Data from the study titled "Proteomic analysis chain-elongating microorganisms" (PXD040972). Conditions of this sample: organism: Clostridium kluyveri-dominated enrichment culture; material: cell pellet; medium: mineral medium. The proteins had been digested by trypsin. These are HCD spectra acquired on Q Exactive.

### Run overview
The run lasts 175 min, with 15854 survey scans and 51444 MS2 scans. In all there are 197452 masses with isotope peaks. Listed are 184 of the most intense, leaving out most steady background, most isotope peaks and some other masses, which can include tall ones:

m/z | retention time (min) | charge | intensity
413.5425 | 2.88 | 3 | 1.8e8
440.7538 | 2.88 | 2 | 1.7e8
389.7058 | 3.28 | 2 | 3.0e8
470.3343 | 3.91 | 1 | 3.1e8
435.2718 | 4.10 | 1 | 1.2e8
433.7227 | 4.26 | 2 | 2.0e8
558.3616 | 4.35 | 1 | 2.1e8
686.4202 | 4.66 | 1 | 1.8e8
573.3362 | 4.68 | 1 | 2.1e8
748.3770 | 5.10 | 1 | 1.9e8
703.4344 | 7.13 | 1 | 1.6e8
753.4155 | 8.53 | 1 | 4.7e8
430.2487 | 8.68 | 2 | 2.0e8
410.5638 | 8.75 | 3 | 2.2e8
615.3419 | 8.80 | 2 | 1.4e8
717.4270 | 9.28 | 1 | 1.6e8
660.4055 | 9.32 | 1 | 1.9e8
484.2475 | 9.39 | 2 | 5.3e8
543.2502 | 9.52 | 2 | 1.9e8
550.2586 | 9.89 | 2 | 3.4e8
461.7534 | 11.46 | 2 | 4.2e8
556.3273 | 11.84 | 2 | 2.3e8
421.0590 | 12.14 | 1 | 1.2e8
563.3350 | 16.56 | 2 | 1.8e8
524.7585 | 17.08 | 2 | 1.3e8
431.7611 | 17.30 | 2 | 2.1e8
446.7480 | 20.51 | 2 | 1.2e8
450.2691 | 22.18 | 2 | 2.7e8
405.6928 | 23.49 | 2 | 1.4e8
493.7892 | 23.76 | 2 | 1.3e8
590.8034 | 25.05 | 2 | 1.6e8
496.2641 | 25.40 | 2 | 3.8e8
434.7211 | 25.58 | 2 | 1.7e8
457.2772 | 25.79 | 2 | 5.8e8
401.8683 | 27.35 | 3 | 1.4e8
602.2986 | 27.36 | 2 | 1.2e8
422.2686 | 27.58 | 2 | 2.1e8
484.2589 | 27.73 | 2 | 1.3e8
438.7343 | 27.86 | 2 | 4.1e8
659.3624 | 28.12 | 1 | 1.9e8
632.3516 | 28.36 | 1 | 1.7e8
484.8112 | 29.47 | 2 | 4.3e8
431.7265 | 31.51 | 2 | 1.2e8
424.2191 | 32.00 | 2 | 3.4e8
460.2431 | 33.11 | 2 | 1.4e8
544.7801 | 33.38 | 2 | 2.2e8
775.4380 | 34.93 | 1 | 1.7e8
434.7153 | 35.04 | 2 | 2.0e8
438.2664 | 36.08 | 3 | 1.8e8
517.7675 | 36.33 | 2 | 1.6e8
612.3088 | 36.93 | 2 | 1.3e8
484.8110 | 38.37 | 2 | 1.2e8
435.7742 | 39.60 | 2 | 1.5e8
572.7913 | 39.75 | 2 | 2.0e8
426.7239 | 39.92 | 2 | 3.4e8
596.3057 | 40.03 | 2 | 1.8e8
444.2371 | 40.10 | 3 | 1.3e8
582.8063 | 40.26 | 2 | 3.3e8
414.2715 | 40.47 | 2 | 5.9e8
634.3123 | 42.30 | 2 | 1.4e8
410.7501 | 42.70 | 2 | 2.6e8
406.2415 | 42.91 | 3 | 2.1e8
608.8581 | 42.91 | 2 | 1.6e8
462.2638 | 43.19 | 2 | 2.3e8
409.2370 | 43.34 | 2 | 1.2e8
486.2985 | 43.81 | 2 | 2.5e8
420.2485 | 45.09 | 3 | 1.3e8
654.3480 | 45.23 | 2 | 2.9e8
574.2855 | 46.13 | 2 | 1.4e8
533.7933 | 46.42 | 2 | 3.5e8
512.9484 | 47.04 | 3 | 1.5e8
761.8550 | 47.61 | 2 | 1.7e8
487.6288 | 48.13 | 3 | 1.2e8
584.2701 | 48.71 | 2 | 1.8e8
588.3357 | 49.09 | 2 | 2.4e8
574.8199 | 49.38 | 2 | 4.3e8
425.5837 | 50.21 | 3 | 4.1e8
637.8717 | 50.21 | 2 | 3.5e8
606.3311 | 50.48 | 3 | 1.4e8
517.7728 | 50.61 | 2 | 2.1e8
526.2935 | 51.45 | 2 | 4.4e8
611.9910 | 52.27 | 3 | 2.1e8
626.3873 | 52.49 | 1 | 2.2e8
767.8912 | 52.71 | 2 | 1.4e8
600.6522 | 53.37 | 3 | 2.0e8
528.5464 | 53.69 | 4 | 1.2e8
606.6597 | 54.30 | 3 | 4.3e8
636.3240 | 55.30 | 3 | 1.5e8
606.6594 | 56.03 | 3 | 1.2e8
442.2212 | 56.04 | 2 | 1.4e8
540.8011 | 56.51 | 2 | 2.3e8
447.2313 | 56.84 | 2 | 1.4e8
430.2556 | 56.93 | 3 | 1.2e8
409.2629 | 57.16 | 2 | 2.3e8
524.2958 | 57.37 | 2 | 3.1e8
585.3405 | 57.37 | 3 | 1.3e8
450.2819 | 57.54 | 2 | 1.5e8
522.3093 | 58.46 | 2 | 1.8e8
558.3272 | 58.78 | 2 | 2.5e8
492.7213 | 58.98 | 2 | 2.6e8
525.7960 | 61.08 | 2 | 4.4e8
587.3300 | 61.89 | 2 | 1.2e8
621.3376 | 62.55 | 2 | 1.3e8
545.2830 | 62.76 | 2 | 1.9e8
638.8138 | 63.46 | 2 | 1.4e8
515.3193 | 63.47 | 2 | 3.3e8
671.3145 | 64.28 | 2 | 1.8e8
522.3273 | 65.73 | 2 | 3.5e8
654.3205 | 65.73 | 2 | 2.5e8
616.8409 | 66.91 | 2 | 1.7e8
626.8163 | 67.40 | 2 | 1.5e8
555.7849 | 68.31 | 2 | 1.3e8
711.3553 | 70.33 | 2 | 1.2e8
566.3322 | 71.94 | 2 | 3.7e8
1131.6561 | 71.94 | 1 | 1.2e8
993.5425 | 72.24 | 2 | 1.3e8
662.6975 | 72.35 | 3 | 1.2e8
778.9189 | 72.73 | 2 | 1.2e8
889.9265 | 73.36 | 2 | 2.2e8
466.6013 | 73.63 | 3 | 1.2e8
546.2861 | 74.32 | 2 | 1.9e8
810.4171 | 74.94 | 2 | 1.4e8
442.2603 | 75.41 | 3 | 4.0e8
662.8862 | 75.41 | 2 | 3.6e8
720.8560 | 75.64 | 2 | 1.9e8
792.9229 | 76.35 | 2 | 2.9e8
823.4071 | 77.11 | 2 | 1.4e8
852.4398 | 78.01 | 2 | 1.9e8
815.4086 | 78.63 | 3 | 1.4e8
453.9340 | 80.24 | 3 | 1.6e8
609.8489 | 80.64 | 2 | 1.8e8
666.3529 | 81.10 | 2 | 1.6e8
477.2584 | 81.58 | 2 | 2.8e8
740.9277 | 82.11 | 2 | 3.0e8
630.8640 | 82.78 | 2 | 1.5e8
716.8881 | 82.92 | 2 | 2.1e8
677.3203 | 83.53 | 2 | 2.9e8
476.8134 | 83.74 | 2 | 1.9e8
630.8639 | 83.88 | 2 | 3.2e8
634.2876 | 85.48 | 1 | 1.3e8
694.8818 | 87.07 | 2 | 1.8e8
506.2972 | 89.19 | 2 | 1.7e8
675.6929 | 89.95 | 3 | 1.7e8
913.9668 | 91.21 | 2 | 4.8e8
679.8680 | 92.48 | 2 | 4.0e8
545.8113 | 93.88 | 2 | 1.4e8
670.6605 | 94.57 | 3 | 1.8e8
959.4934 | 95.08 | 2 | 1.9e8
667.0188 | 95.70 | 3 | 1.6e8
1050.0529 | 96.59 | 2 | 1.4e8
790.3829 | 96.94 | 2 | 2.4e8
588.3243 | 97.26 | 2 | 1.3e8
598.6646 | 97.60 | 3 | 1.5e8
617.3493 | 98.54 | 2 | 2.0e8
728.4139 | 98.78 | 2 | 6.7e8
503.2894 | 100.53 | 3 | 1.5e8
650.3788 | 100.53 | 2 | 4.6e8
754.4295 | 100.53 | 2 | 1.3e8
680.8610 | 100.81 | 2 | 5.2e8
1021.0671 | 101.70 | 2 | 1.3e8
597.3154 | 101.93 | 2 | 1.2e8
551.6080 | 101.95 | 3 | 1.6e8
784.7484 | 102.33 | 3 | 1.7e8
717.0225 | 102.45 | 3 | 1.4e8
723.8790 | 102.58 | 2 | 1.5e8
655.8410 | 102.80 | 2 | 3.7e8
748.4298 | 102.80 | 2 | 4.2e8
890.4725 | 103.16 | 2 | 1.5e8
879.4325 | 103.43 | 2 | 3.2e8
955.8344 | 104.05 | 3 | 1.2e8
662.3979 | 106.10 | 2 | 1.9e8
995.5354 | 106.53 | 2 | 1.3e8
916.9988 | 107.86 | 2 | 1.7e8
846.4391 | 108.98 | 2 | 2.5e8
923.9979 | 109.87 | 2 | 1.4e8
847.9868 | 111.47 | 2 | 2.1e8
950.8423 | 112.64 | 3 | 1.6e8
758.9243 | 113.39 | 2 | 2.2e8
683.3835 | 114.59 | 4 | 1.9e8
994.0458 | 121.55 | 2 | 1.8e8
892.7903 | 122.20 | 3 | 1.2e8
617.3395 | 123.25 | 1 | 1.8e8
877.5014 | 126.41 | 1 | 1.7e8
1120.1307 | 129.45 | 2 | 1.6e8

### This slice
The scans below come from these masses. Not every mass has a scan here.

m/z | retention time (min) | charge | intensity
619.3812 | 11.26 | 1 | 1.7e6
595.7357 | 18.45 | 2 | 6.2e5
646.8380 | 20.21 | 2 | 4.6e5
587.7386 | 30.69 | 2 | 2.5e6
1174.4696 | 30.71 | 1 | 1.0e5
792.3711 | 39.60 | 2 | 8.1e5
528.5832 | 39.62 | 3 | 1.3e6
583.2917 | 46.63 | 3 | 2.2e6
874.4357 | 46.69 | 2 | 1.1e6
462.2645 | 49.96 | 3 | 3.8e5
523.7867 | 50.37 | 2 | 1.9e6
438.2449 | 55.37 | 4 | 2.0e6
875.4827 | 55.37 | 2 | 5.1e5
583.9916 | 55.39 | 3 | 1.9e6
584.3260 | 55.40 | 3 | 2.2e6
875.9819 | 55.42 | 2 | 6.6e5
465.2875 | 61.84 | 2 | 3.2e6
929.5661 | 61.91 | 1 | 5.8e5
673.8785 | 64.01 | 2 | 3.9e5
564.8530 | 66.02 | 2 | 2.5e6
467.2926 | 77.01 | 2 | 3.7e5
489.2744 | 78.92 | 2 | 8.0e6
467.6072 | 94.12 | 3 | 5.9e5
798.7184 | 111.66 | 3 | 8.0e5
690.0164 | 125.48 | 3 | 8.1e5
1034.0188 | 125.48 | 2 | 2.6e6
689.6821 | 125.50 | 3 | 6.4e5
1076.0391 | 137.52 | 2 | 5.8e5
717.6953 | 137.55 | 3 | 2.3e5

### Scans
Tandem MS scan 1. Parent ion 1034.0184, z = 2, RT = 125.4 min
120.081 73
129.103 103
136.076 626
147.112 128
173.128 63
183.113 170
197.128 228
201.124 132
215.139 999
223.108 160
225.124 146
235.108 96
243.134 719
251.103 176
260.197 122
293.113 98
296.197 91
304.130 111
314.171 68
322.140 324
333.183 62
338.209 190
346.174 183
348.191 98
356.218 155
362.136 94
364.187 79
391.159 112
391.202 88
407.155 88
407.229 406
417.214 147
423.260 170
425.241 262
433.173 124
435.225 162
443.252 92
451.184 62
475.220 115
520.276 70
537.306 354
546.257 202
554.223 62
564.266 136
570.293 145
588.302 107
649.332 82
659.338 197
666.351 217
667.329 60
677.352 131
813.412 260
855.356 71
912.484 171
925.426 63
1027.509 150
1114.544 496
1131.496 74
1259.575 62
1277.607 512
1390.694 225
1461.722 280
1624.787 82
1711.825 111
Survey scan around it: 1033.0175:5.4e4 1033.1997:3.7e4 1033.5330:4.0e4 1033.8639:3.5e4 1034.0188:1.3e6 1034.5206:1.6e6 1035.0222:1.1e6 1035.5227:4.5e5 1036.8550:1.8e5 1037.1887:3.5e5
Possible sequences:
1) EILSYALYSDVFENYLK (confident)
Fragment assignments:
120.081,imm F
129.103,y1-H2O
136.076,imm Y
147.112,y1
173.128,LS-CO internal
183.113,LS-H2O internal
201.124,LS internal
215.139,a2
223.108,SY-CO internal
225.124,b2-H2O
235.108,YA internal
243.134,b2
251.103,SY internal
260.197,y2
304.130,SYA-H2O internal
322.140,SYA internal
338.209,b3-H2O
346.174,LSY-H2O internal
348.191,YAL internal
356.218,b3
364.187,LSY internal
391.159,FEN internal
407.155,ENY internal
423.260,y3
425.241,b4-H2O
435.225,LSYA internal
443.252,b4
520.276,y4-NH3
537.306,y4
554.223,FENY internal
588.302,b5-H2O
659.338,b6-H2O
666.351,y5
677.352,b6
813.412,y6
912.484,y7
1027.509,y8
1114.544,y9
1277.607,y10
1390.694,y11
1461.722,y12
1624.787,y13
1711.825,y14

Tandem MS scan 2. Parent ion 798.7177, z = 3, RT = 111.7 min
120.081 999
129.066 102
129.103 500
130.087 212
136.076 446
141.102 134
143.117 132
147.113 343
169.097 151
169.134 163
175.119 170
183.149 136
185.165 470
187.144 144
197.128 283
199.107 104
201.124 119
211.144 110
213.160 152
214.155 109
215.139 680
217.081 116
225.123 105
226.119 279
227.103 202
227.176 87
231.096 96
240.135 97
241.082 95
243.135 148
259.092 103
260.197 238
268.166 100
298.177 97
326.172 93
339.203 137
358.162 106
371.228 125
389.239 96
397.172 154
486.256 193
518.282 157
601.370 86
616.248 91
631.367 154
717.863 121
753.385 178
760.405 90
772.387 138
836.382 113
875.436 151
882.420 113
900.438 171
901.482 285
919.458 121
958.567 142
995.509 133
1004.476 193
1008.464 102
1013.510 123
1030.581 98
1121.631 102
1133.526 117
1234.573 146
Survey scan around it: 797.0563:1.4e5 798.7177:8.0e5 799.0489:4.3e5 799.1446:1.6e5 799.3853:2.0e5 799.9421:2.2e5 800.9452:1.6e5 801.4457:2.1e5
Possible sequences:
1) EIGDIKDEIFTEEDELEEIK (confident)
Fragment assignments:
120.081,imm F
129.103,y1-H2O
130.087,y1-NH3
147.113,y1
215.139,a2
225.123,b2-H2O
231.096,TE internal
241.082,EE-H2O internal
243.135,b2
259.092,EE internal
260.197,y2
358.162,DEI internal
371.228,y3-H2O
389.239,y3
397.172,b4-H2O
486.256,IKDE internal
518.282,y4
631.367,y5
753.385,b7-H2O
760.405,y6
875.436,y7
882.420,b8-H2O
900.438,b8
995.509,b9-H2O
1004.476,y8
1013.510,b9
1133.526,y9
1234.573,y10

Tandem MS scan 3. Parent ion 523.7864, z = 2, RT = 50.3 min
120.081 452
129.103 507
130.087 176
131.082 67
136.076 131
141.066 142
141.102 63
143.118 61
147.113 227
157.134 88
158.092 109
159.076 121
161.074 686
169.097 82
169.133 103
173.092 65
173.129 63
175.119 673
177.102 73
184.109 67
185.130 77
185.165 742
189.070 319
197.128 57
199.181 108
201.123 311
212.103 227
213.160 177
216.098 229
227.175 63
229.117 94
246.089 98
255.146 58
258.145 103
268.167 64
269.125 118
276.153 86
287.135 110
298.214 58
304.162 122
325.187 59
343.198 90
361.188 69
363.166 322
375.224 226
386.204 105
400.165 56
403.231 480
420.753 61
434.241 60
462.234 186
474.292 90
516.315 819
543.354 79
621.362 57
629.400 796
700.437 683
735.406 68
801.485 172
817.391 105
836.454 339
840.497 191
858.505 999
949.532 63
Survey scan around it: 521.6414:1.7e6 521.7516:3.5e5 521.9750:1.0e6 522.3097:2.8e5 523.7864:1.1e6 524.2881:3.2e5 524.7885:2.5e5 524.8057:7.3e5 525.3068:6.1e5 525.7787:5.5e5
Possible sequences:
1) GMGTALIVER (confident)
Fragment assignments:
131.082,GT-CO internal
141.066,GT-H2O internal
157.134,AL-CO internal
158.092,y1-NH3
159.076,GT internal
161.074,a2
173.092,TA internal
175.119,y1
185.130,AL internal
185.165,IV-CO internal
189.070,b2
199.181,LI-CO internal
201.123,VE-CO internal
213.160,IV internal
227.175,LI internal
229.117,VE internal
246.089,b3
287.135,y2-NH3
298.214,ALI internal
304.162,y2
343.198,GTAL internal
386.204,y3-NH3
400.165,b5-H2O
403.231,y3
420.753,y8-H2O²⁺
516.315,y4
629.400,y5
700.437,y6
801.485,y7
840.497,y8-H2O
858.505,y8

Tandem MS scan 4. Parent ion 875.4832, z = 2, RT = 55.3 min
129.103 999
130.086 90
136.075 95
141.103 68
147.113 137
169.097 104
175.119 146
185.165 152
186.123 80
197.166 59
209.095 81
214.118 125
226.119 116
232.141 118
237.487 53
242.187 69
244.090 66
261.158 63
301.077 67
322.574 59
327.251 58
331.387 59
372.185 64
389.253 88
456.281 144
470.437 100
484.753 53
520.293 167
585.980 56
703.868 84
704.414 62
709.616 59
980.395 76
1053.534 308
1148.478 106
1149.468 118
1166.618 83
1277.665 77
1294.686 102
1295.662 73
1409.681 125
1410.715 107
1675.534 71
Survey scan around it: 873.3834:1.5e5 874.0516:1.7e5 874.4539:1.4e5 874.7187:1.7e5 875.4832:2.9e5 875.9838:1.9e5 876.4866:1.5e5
Possible sequences:
1) VLKDQIGYEALMNKK (confident)
Fragment assignments:
129.103,y1-H2O
130.086,y1-NH3
136.075,imm Y
147.113,y1
185.165,a2
372.185,KDQ internal
389.253,y3
456.281,b4
520.293,y4
704.414,y6
1053.534,y9
1166.618,y10
1277.665,y11-NH3
1294.686,y11

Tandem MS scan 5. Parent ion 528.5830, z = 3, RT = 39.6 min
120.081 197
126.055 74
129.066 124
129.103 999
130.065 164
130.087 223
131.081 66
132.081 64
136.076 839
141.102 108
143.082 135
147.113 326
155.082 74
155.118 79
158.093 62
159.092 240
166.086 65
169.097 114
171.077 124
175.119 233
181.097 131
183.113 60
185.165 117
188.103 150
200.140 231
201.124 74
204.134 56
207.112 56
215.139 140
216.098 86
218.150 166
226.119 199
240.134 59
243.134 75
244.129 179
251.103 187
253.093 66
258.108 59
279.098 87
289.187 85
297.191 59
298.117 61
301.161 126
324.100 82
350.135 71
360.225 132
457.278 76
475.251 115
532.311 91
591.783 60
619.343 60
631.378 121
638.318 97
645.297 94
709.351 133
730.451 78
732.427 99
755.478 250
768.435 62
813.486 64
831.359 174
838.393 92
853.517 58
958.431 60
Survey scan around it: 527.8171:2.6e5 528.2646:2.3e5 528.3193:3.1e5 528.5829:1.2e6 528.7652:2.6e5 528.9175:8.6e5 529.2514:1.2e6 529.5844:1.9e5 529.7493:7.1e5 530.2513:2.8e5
Possible sequences:
1) NTWTDKQ[Deamidated]AYDAAAK (confident)
Fragment assignments:
129.103,y1-H2O
130.087,y1-NH3
136.076,imm Y
147.113,y1
159.092,imm W
188.103,a2
200.140,y2-H2O
201.124,y2-NH3
216.098,b2
218.150,y2
258.108,DAA internal
289.187,y3
350.135,AYD internal
360.225,y4
475.251,y5
591.783,y11²⁺
638.318,y6
709.351,y7
838.393,y8

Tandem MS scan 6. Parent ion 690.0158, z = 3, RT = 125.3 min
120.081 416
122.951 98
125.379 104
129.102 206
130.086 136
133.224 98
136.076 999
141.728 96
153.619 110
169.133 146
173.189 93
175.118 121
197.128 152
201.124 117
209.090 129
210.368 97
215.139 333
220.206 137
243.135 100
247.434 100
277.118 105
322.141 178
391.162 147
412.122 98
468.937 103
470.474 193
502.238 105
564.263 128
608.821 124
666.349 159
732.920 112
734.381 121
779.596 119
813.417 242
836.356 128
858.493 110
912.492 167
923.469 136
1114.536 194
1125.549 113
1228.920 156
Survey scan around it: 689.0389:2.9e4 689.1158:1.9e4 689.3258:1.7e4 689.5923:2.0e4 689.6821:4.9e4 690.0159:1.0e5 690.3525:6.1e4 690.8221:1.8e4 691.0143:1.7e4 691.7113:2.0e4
Possible sequences:
1) EILSYALYSDVFENYLK picked at isotope +1 (fairly confident)
Fragment assignments:
120.081,imm F
129.102,y1-H2O
130.086,y1-NH3
136.076,imm Y
201.124,LS internal
215.139,a2
243.135,b2
277.118,FE internal
322.141,SYA internal
391.162,FEN internal
666.349,y5
813.417,y6
912.492,y7
1114.536,y9

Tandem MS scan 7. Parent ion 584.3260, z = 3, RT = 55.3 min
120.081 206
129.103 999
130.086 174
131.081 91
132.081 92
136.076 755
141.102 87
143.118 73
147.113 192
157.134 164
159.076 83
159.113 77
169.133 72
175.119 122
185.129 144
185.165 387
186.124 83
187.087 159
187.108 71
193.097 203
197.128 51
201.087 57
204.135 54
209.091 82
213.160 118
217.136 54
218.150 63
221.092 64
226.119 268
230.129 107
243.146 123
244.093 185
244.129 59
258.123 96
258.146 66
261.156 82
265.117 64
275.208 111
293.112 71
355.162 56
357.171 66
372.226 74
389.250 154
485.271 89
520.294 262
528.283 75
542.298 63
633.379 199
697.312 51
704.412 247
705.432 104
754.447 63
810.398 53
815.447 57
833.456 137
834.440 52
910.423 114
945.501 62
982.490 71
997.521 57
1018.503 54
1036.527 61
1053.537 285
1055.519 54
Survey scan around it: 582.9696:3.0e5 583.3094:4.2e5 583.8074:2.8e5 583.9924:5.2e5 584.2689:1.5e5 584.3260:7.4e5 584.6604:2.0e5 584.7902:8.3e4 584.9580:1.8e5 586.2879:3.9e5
Possible sequences:
1) VLKDQIGYEALMNKK picked at isotope +1 (confident)
Fragment assignments:
129.103,y1-H2O
130.086,y1-NH3
136.076,imm Y
147.113,y1
185.165,a2
213.160,b2
275.208,y2
372.226,y3-NH3
389.250,y3
485.271,LKDQ internal
520.294,y4
633.379,y5
704.412,y6
754.447,b7
815.447,y7-H2O
833.456,y7
1053.537,y9

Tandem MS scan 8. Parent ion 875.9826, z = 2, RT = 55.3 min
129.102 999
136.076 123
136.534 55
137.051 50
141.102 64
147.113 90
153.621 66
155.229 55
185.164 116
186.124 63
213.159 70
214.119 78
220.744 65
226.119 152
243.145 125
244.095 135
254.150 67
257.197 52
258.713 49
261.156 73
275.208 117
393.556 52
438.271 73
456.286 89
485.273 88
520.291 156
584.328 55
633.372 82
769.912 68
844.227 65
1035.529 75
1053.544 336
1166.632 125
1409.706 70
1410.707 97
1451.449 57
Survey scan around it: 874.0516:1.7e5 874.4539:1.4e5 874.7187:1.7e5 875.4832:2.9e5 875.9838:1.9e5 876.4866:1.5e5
Possible sequences:
1) VLKDQIGYEALMNKK picked at isotope +1 (confident)
Fragment assignments:
129.102,y1-H2O
136.076,imm Y
147.113,y1
185.164,a2
213.159,b2
257.197,y2-H2O
275.208,y2
438.271,b4-H2O
456.286,b4
485.273,LKDQ internal
520.291,y4
633.372,y5
1035.529,y9-H2O
1053.544,y9
1166.632,y10
1409.706,y12
1410.707,y12 iso1

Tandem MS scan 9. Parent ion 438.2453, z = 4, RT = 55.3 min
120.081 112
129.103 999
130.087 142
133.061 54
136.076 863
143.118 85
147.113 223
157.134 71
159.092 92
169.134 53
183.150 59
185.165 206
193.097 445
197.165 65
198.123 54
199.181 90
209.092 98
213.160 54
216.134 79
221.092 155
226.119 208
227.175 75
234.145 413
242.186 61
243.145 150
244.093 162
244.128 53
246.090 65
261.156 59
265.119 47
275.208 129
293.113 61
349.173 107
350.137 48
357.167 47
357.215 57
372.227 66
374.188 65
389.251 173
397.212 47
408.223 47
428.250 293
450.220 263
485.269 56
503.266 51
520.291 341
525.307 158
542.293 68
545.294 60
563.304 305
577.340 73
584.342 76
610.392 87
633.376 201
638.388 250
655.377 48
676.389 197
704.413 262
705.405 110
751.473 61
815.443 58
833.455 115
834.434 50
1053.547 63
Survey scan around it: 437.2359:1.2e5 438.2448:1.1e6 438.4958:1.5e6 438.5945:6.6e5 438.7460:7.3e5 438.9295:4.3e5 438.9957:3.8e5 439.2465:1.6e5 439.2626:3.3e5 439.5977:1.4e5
The same neutral mass as scan 4, at another charge and at about the same time. The peaks in common include that scan's y1, y3, y4, y6 and y9.
Possible sequences:
1) VLKDQIGYEALMNKK (confident)
Fragment assignments:
129.103,y1-H2O
130.087,y1-NH3
136.076,imm Y
147.113,y1
185.165,a2
213.160,b2
275.208,y2
350.137,GYE internal
357.215,LKD internal
372.227,y3-NH3
374.188,MNK internal
389.251,y3
408.223,y7-H2O²⁺
485.269,LKDQ internal
503.266,y4-NH3
520.291,y4
584.342,b5
633.376,y5
704.413,y6
815.443,y7-H2O
833.455,y7
1053.547,y9

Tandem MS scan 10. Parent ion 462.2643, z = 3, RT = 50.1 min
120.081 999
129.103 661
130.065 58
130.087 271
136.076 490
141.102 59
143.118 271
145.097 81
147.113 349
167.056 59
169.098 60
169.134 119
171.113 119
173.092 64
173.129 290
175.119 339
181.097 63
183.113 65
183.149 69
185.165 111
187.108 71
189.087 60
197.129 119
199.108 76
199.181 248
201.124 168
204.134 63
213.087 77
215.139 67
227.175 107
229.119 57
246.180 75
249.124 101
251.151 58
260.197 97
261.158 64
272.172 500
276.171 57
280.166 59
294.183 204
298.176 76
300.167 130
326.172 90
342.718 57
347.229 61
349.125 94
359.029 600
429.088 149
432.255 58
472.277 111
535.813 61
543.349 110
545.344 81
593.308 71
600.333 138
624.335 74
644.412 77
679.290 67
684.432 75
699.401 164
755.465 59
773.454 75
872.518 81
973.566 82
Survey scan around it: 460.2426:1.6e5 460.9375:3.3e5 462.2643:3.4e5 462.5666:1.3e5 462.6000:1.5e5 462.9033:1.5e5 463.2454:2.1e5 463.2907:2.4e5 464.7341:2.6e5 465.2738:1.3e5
Possible sequences:
1) LSNPTVEVLEKR (fairly confident)
Fragment assignments:
173.129,a2
175.119,y1
183.113,b2-H2O
201.124,b2
432.255,y3
535.813,y9²⁺
545.344,y4
644.412,y5
773.454,y6
872.518,y7
973.566,y8

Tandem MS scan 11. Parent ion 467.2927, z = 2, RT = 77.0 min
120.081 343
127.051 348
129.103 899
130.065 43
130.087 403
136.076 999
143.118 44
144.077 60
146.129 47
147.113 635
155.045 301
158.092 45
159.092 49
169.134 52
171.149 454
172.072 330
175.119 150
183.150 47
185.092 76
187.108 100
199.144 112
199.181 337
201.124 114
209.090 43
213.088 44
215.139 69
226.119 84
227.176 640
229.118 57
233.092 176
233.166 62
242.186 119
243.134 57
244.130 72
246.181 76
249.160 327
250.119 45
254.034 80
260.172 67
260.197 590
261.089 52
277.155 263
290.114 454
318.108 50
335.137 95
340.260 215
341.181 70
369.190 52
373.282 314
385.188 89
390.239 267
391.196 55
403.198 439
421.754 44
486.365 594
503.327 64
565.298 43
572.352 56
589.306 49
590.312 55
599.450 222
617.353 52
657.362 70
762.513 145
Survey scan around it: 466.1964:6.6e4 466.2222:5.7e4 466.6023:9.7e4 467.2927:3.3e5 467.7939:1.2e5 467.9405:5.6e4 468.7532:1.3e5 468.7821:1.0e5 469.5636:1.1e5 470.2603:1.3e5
Possible sequences:
1) GNYILLLK (confident)
Fragment assignments:
129.103,y1-H2O
130.087,y1-NH3
136.076,imm Y
144.077,a2
147.113,y1
155.045,b2-NH3
172.072,b2
242.186,y2-H2O
260.197,y2
318.108,b3-NH3
335.137,b3
340.260,ILL internal
373.282,y3
390.239,YIL internal
391.196,NYI internal
486.365,y4
503.327,YILL internal
599.450,y5
657.362,b6-NH3
762.513,y6

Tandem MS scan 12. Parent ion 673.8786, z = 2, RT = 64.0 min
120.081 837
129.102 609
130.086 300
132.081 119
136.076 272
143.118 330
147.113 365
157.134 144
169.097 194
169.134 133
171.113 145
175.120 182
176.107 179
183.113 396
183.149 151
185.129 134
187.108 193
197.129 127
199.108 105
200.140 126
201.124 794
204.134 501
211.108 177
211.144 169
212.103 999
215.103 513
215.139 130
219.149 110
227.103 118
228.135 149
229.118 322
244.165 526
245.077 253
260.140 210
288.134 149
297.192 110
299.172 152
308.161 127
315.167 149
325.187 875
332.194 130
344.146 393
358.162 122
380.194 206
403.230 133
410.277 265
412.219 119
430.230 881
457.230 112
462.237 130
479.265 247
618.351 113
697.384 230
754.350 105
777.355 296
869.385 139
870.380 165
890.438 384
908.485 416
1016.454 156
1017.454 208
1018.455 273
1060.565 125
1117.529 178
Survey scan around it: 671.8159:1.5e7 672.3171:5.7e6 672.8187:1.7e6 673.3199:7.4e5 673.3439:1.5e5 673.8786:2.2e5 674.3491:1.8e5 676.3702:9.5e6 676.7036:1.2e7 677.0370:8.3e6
Possible sequences:
1) IPNIPNPAVPEGK picked at isotope +1 (confident)
Fragment assignments:
129.102,y1-H2O
130.086,y1-NH3
147.113,y1
183.149,a2
187.108,y2-NH3
204.134,y2
211.144,b2
297.192,a3
308.161,b3-NH3
315.167,y3-H2O
325.187,b3
380.194,PNPA internal
412.219,y4-H2O
430.230,y4
479.265,PNPAV internal
697.384,y7
908.485,y9

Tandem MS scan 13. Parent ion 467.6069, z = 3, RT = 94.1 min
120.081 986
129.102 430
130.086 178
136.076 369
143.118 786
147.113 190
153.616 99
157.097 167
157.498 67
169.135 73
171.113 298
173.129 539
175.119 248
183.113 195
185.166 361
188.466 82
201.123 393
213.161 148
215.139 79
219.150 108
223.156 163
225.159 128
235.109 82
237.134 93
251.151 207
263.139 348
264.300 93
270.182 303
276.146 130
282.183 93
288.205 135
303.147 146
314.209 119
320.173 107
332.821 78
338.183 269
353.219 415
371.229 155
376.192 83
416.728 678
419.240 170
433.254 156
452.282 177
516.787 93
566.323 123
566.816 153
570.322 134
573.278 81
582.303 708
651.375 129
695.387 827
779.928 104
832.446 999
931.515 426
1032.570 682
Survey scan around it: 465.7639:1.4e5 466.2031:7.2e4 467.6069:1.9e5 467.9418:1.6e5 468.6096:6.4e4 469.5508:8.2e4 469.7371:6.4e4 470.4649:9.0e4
Possible sequences:
1) VGLVTVHLYRPF (confident)
Fragment assignments:
120.081,imm F
129.102,a2
136.076,imm Y
143.118,GL-CO internal
157.097,b2
171.113,GL internal
173.129,VT-CO internal
183.113,VT-H2O internal
185.166,LV-CO internal
201.123,VT internal
213.161,LV internal
223.156,HL-CO internal
237.134,VH internal
251.151,HL internal
263.139,y2
270.182,b3
314.209,LVT internal
320.173,YR internal
338.183,TVH internal
371.229,GLVT internal
416.728,y6²⁺
419.240,y3
433.254,LYR internal
452.282,b5-H2O
516.787,y8²⁺
566.323,y9²⁺
582.303,y4
651.375,y11²⁺
695.387,y5
832.446,y6
931.515,y7
1032.570,y8

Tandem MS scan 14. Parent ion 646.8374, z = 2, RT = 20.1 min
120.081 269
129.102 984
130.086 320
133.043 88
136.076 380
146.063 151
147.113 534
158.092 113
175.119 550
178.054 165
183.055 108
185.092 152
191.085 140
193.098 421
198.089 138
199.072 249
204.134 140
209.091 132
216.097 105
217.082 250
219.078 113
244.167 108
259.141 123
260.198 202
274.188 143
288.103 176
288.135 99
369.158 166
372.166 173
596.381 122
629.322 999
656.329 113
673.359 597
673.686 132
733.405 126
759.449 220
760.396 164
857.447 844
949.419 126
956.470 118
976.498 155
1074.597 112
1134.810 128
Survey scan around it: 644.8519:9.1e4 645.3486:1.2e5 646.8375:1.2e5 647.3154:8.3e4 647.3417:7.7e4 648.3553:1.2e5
Possible sequences: unknown

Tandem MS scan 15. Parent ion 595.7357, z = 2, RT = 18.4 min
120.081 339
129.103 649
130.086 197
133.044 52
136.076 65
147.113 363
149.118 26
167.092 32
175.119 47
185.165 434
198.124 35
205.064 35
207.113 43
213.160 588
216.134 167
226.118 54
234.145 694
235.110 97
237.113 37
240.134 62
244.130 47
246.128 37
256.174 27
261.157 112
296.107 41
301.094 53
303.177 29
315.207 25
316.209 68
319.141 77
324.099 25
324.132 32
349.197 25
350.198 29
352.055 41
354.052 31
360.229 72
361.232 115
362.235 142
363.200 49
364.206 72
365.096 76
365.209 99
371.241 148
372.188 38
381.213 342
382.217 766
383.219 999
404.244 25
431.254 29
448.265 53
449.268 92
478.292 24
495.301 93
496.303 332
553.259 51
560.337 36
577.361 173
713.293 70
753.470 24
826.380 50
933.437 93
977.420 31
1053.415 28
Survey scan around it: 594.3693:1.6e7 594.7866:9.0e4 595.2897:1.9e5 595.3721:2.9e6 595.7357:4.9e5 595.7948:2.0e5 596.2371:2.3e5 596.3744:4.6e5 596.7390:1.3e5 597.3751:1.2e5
Possible sequences:
1) M[Oxidation]GC[Carbamidomethyl]IC[Carbamidomethyl]YENK (fairly confident)
Fragment assignments:
129.103,y1-H2O
130.086,y1-NH3
133.044,imm C(cam)
136.076,imm Y
147.113,y1
205.064,b2
244.130,y2-NH3
261.157,y2
301.094,b3-CH4SO
365.096,b3
372.188,y3-H2O
553.259,y4
713.293,y5
826.380,y6

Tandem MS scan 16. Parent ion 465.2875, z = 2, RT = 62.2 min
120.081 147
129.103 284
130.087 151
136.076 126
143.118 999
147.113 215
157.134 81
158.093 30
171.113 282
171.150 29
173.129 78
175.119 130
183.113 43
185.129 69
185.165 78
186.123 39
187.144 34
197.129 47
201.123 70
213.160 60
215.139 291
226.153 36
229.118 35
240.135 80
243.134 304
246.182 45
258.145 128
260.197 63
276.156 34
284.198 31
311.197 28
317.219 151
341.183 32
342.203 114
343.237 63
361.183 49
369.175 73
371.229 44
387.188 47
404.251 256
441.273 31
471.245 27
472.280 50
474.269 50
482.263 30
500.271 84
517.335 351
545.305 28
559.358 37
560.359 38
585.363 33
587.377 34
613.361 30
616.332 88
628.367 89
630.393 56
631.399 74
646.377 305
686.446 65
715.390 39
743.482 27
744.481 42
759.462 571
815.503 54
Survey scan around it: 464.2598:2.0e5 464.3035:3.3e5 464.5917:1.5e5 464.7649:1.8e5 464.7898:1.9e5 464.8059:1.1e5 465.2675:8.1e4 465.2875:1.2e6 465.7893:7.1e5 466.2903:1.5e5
Possible sequences:
1) AVLELSGLK (confident)
Fragment assignments:
129.103,y1-H2O
130.087,y1-NH3
143.118,a2
147.113,y1
171.113,b2
173.129,LS-CO internal
183.113,LS-H2O internal
185.165,VL-CO internal
201.123,LS internal
213.160,VL internal
215.139,LE-CO internal
240.135,LSG-H2O internal
243.134,LE internal
258.145,LSG internal
260.197,y2
284.198,b3
317.219,y3
342.203,VLE internal
371.229,y7-H2O²⁺
387.188,ELSG internal
404.251,y4
517.335,y5
585.363,a6
613.361,b6
628.367,y6-H2O
646.377,y6
759.462,y7

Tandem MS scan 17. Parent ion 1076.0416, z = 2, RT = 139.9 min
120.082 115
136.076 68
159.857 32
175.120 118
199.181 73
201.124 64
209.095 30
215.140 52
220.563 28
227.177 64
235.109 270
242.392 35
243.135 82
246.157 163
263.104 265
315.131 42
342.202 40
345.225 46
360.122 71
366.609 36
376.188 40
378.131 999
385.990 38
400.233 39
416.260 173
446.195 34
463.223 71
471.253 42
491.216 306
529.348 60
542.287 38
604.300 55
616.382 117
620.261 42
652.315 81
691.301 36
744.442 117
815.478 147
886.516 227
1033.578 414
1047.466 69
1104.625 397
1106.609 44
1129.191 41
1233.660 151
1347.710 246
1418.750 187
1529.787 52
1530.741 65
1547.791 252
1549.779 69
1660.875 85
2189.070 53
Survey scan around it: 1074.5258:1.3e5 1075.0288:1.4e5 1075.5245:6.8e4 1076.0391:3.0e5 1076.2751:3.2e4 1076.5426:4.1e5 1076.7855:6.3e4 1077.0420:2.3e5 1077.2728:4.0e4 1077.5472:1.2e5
Possible sequences:
1) DFDLIEANEAFAAQSIAVAR (confident)
Fragment assignments:
120.082,imm F
175.120,y1
199.181,LI-CO internal
201.124,SI internal
215.140,IE-CO internal
227.177,LI internal
235.109,a2
243.135,IE internal
246.157,y2
263.104,b2
315.131,EAN internal
342.202,DLI internal
345.225,y3
360.122,b3-H2O
376.188,FDL internal
378.131,b3
416.260,y4
463.223,a4
491.216,b4
529.348,y5
604.300,b5
616.382,y6
744.442,y7
815.478,y8
886.516,y9
1033.578,y10
1047.466,b9
1104.625,y11
1233.660,y12
1347.710,y13
1418.750,y14
1529.787,y15-H2O
1547.791,y15
1660.875,y16

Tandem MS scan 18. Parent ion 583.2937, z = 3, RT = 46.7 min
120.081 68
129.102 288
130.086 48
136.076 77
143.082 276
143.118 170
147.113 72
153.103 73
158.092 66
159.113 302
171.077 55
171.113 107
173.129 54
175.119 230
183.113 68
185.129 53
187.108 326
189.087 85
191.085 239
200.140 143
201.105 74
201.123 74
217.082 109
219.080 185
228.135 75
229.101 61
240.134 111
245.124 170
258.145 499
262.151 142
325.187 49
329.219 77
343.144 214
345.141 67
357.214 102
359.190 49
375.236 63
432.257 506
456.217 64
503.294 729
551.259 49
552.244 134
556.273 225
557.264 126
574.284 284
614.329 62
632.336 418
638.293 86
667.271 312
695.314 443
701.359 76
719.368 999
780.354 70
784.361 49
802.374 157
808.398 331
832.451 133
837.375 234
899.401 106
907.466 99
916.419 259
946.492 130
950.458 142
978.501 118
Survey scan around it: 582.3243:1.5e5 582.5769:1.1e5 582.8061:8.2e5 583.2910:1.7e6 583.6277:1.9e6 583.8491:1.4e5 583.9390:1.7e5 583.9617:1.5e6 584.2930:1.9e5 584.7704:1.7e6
Possible sequences:
1) KETNTPMNISEAGISR (confident)
Fragment assignments:
143.118,GI-CO internal
158.092,y1-NH3
171.113,GI internal
173.129,IS-CO internal
175.119,y1
183.113,IS-H2O internal
189.087,SE-CO internal
200.140,NI-CO internal
201.105,PM-CO internal
201.123,IS internal
217.082,SE internal
228.135,NI internal
229.101,PM internal
240.134,b2-H2O
245.124,y2-NH3
258.145,b2
262.151,y2
343.144,PMN internal
345.141,ETN internal
359.190,b3
375.236,y3
432.257,y4
503.294,y5
556.273,b5-H2O
574.284,b5
614.329,y6-H2O
632.336,y6
701.359,y7-H2O
719.368,y7
784.361,b7-H2O
802.374,b7
832.451,y8
899.401,b8-NH3
916.419,b8
946.492,y9
Apparently also in the isolation window: SVAVLGSGTMSR [z=2] - b2 187.108, b4 357.214, y5 551.259, y6 638.293, y7 695.314, y8 808.398, y9 907.466, y10 978.501

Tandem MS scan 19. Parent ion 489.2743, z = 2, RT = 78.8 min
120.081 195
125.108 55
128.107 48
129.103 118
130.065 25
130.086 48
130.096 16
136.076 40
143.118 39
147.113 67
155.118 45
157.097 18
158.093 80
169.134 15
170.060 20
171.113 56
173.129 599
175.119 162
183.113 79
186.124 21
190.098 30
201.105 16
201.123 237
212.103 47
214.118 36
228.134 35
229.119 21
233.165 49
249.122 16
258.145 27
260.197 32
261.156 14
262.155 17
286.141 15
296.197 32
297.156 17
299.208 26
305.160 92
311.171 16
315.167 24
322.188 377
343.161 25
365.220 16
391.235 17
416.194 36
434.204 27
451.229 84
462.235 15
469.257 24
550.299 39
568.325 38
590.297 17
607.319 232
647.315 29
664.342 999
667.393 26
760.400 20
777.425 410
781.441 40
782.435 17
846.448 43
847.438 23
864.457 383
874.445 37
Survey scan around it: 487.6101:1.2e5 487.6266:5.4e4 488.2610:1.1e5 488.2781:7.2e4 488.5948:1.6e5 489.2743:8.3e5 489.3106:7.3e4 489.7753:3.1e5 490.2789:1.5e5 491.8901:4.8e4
Possible sequences:
1) LSLGGVEFR (confident)
Fragment assignments:
120.081,imm F
129.103,GV-CO internal
143.118,LG-CO internal
157.097,GV internal
158.093,y1-NH3
171.113,LG internal
173.129,a2
175.119,y1
183.113,b2-H2O
201.123,b2
214.118,GGV internal
228.134,LGG internal
229.119,VE internal
258.145,SLG internal
286.141,GVE internal
296.197,b3-H2O
305.160,y2-NH3
315.167,SLGG internal
322.188,y2
343.161,GGVE internal
434.204,y3-NH3
451.229,y3
550.299,y4
590.297,y5-NH3
607.319,y5
647.315,y6-NH3
664.342,y6
760.400,y7-NH3
777.425,y7
846.448,y8-H2O
847.438,y8-NH3
864.457,y8

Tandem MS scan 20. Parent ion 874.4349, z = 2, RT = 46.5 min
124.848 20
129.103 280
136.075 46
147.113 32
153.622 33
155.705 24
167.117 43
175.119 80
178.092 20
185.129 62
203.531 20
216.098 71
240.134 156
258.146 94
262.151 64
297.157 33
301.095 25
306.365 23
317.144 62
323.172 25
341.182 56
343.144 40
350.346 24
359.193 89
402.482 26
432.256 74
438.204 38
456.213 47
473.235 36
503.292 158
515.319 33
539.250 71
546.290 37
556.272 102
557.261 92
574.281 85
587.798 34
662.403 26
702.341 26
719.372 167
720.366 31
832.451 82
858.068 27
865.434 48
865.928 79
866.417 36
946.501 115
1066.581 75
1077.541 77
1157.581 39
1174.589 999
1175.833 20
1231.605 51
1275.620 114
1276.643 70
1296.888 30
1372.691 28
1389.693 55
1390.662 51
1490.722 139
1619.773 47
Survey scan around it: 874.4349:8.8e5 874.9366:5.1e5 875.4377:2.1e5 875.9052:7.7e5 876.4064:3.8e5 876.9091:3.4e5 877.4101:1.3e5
The same neutral mass as scan 18, in a different charge state and at about the same time. The peaks in common include that scan's b5, y1, y2, y4, y5, y7, y8 and y9.
Possible sequences:
1) KETNTPMNISEAGISR (confident)
Fragment assignments:
175.119,y1
216.098,TN internal
240.134,b2-H2O
258.146,b2
262.151,y2
317.144,TNT internal
341.182,b3-H2O
343.144,PMN internal
359.193,b3
432.256,y4
456.213,b4-NH3
473.235,b4
503.292,y5
546.290,a5
556.272,b5-H2O
557.261,b5-NH3
574.281,b5
587.798,y11²⁺
702.341,y7-NH3
719.372,y7
832.451,y8
865.434,parent-H2O²⁺
865.928,parent-NH3²⁺
946.501,y9
1077.541,y10
1174.589,y11
1275.620,y12
1389.693,y13
1490.722,y14
1619.773,y15

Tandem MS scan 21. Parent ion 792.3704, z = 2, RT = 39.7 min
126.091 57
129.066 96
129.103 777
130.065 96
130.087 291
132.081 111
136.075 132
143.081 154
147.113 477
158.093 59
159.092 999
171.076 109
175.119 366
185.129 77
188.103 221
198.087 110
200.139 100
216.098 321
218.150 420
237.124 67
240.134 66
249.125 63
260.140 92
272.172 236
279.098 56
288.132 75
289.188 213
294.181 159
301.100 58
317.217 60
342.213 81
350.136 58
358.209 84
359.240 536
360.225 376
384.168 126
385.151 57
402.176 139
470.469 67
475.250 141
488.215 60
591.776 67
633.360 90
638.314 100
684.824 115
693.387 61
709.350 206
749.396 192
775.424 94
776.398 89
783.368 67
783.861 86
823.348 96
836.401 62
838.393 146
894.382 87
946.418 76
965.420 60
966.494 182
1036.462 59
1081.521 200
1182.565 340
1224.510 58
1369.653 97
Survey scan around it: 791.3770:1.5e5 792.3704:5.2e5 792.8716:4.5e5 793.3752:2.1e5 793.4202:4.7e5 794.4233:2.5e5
Same neutral mass as scan 5, at another charge and at about the same time. Shared peaks include that scan's y1, y2, y3, y4, y5, y6, y7 and y8.
Possible sequences:
1) NTWTDKQ[Deamidated]AYDAAAK (confident)
Fragment assignments:
129.103,y1-H2O
130.087,y1-NH3
136.075,imm Y
143.081,AA internal
147.113,y1
159.092,imm W
188.103,a2
198.087,b2-H2O
200.139,y2-H2O
216.098,b2
218.150,y2
260.140,TW-CO internal
279.098,YD internal
288.132,TW internal
289.188,y3
342.213,y4-H2O
350.136,AYD internal
360.225,y4
384.168,b3-H2O
385.151,b3-NH3
402.176,b3
475.250,y5
638.314,y6
684.824,y12²⁺
709.350,y7
783.368,parent-H2O²⁺
783.861,parent-NH3²⁺
838.393,y8
946.418,b8
966.494,y9
1081.521,y10
1182.565,y11
1224.510,b10

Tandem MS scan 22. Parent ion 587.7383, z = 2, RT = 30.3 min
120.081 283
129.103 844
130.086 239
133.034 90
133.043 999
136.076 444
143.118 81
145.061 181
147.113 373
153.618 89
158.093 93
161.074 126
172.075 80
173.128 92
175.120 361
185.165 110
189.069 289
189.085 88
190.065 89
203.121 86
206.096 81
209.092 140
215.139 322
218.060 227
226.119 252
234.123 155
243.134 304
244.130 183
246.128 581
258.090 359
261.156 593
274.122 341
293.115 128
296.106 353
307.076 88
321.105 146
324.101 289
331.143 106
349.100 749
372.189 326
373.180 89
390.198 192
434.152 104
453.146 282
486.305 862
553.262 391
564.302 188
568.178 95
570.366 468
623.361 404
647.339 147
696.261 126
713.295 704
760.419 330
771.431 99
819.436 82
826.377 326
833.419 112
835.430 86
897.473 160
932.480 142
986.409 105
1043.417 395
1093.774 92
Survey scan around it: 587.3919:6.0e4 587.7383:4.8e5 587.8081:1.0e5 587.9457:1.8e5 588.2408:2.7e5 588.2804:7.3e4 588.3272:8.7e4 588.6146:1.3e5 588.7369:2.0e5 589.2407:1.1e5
Compared with scan 15, the neutral mass is about 15.99 Da lighter. The peaks in common include scan 15's y1, y2, y4, y5 and y6. Moved by the same mass: that scan's b2 to 189.069, b3 to 349.100.
Possible sequences:
1) MGC[Carbamidomethyl]IC[Carbamidomethyl]YENK (confident)
Fragment assignments:
129.103,y1-H2O
130.086,y1-NH3
133.043,imm C(cam)
136.076,imm Y
147.113,y1
161.074,a2
189.069,b2
244.130,y2-NH3
261.156,y2
321.105,a3
331.143,GC[Carbamidomethyl]I internal
349.100,b3
372.189,y3-H2O
390.198,y3
434.152,C[Carbamidomethyl]IC[Carbamidomethyl] internal
453.146,C[Carbamidomethyl]YE internal
553.262,y4
696.261,y5-NH3
713.295,y5
826.377,y6
986.409,y7

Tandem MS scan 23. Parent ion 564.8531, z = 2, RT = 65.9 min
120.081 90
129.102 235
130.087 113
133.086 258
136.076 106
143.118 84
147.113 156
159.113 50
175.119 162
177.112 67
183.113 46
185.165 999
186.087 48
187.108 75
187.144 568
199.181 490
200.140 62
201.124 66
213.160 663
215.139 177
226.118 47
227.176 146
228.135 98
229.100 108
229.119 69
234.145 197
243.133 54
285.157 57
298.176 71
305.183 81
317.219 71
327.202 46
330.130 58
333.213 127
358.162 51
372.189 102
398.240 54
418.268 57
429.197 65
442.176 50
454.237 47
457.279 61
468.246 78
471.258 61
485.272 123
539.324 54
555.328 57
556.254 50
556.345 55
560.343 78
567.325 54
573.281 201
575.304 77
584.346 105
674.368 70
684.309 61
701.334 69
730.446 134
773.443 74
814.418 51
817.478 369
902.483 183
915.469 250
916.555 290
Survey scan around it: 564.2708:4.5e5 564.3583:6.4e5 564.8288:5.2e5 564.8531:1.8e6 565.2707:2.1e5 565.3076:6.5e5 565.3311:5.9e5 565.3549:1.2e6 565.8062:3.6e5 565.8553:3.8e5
Possible sequences:
1) VLVSGINIVSK (confident)
Fragment assignments:
129.102,y1-H2O
130.087,y1-NH3
147.113,y1
185.165,a2
213.160,b2
234.145,y2
285.157,GIN internal
327.202,NIV internal
333.213,y3
372.189,SGIN internal
398.240,GINI internal
556.345,parent-NH3²⁺
560.343,y5
730.446,y7
817.478,y8
916.555,y9

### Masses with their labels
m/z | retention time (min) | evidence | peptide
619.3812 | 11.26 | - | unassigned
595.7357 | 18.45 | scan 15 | M[Oxidation]GC[Carbamidomethyl]IC[Carbamidomethyl]YENK
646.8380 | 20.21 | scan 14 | unassigned
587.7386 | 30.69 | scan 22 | MGC[Carbamidomethyl]IC[Carbamidomethyl]YENK
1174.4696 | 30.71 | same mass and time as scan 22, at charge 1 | MGC[Carbamidomethyl]IC[Carbamidomethyl]YENK
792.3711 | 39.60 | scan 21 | NTWTDKQ[Deamidated]AYDAAAK
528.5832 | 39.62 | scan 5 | NTWTDKQ[Deamidated]AYDAAAK
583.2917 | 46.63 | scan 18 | KETNTPMNISEAGISR
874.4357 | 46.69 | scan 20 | KETNTPMNISEAGISR
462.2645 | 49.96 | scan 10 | LSNPTVEVLEKR
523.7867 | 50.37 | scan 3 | GMGTALIVER
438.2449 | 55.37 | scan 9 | VLKDQIGYEALMNKK
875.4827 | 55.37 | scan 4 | VLKDQIGYEALMNKK
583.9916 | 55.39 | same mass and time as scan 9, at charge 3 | VLKDQIGYEALMNKK
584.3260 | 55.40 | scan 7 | VLKDQIGYEALMNKK picked at isotope +1
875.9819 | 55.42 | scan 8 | VLKDQIGYEALMNKK picked at isotope +1
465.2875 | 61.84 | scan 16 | AVLELSGLK
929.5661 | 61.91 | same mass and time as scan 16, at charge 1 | AVLELSGLK
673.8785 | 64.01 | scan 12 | IPNIPNPAVPEGK picked at isotope +1
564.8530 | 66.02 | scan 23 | VLVSGINIVSK
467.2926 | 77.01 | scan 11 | GNYILLLK
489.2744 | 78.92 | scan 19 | LSLGGVEFR
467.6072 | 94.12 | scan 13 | VGLVTVHLYRPF
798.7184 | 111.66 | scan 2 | EIGDIKDEIFTEEDELEEIK
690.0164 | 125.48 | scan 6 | EILSYALYSDVFENYLK picked at isotope +1
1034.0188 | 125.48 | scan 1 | EILSYALYSDVFENYLK
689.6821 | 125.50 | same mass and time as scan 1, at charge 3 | EILSYALYSDVFENYLK
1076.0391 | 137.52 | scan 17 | DFDLIEANEAFAAQSIAVAR
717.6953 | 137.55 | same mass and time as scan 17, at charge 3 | DFDLIEANEAFAAQSIAVAR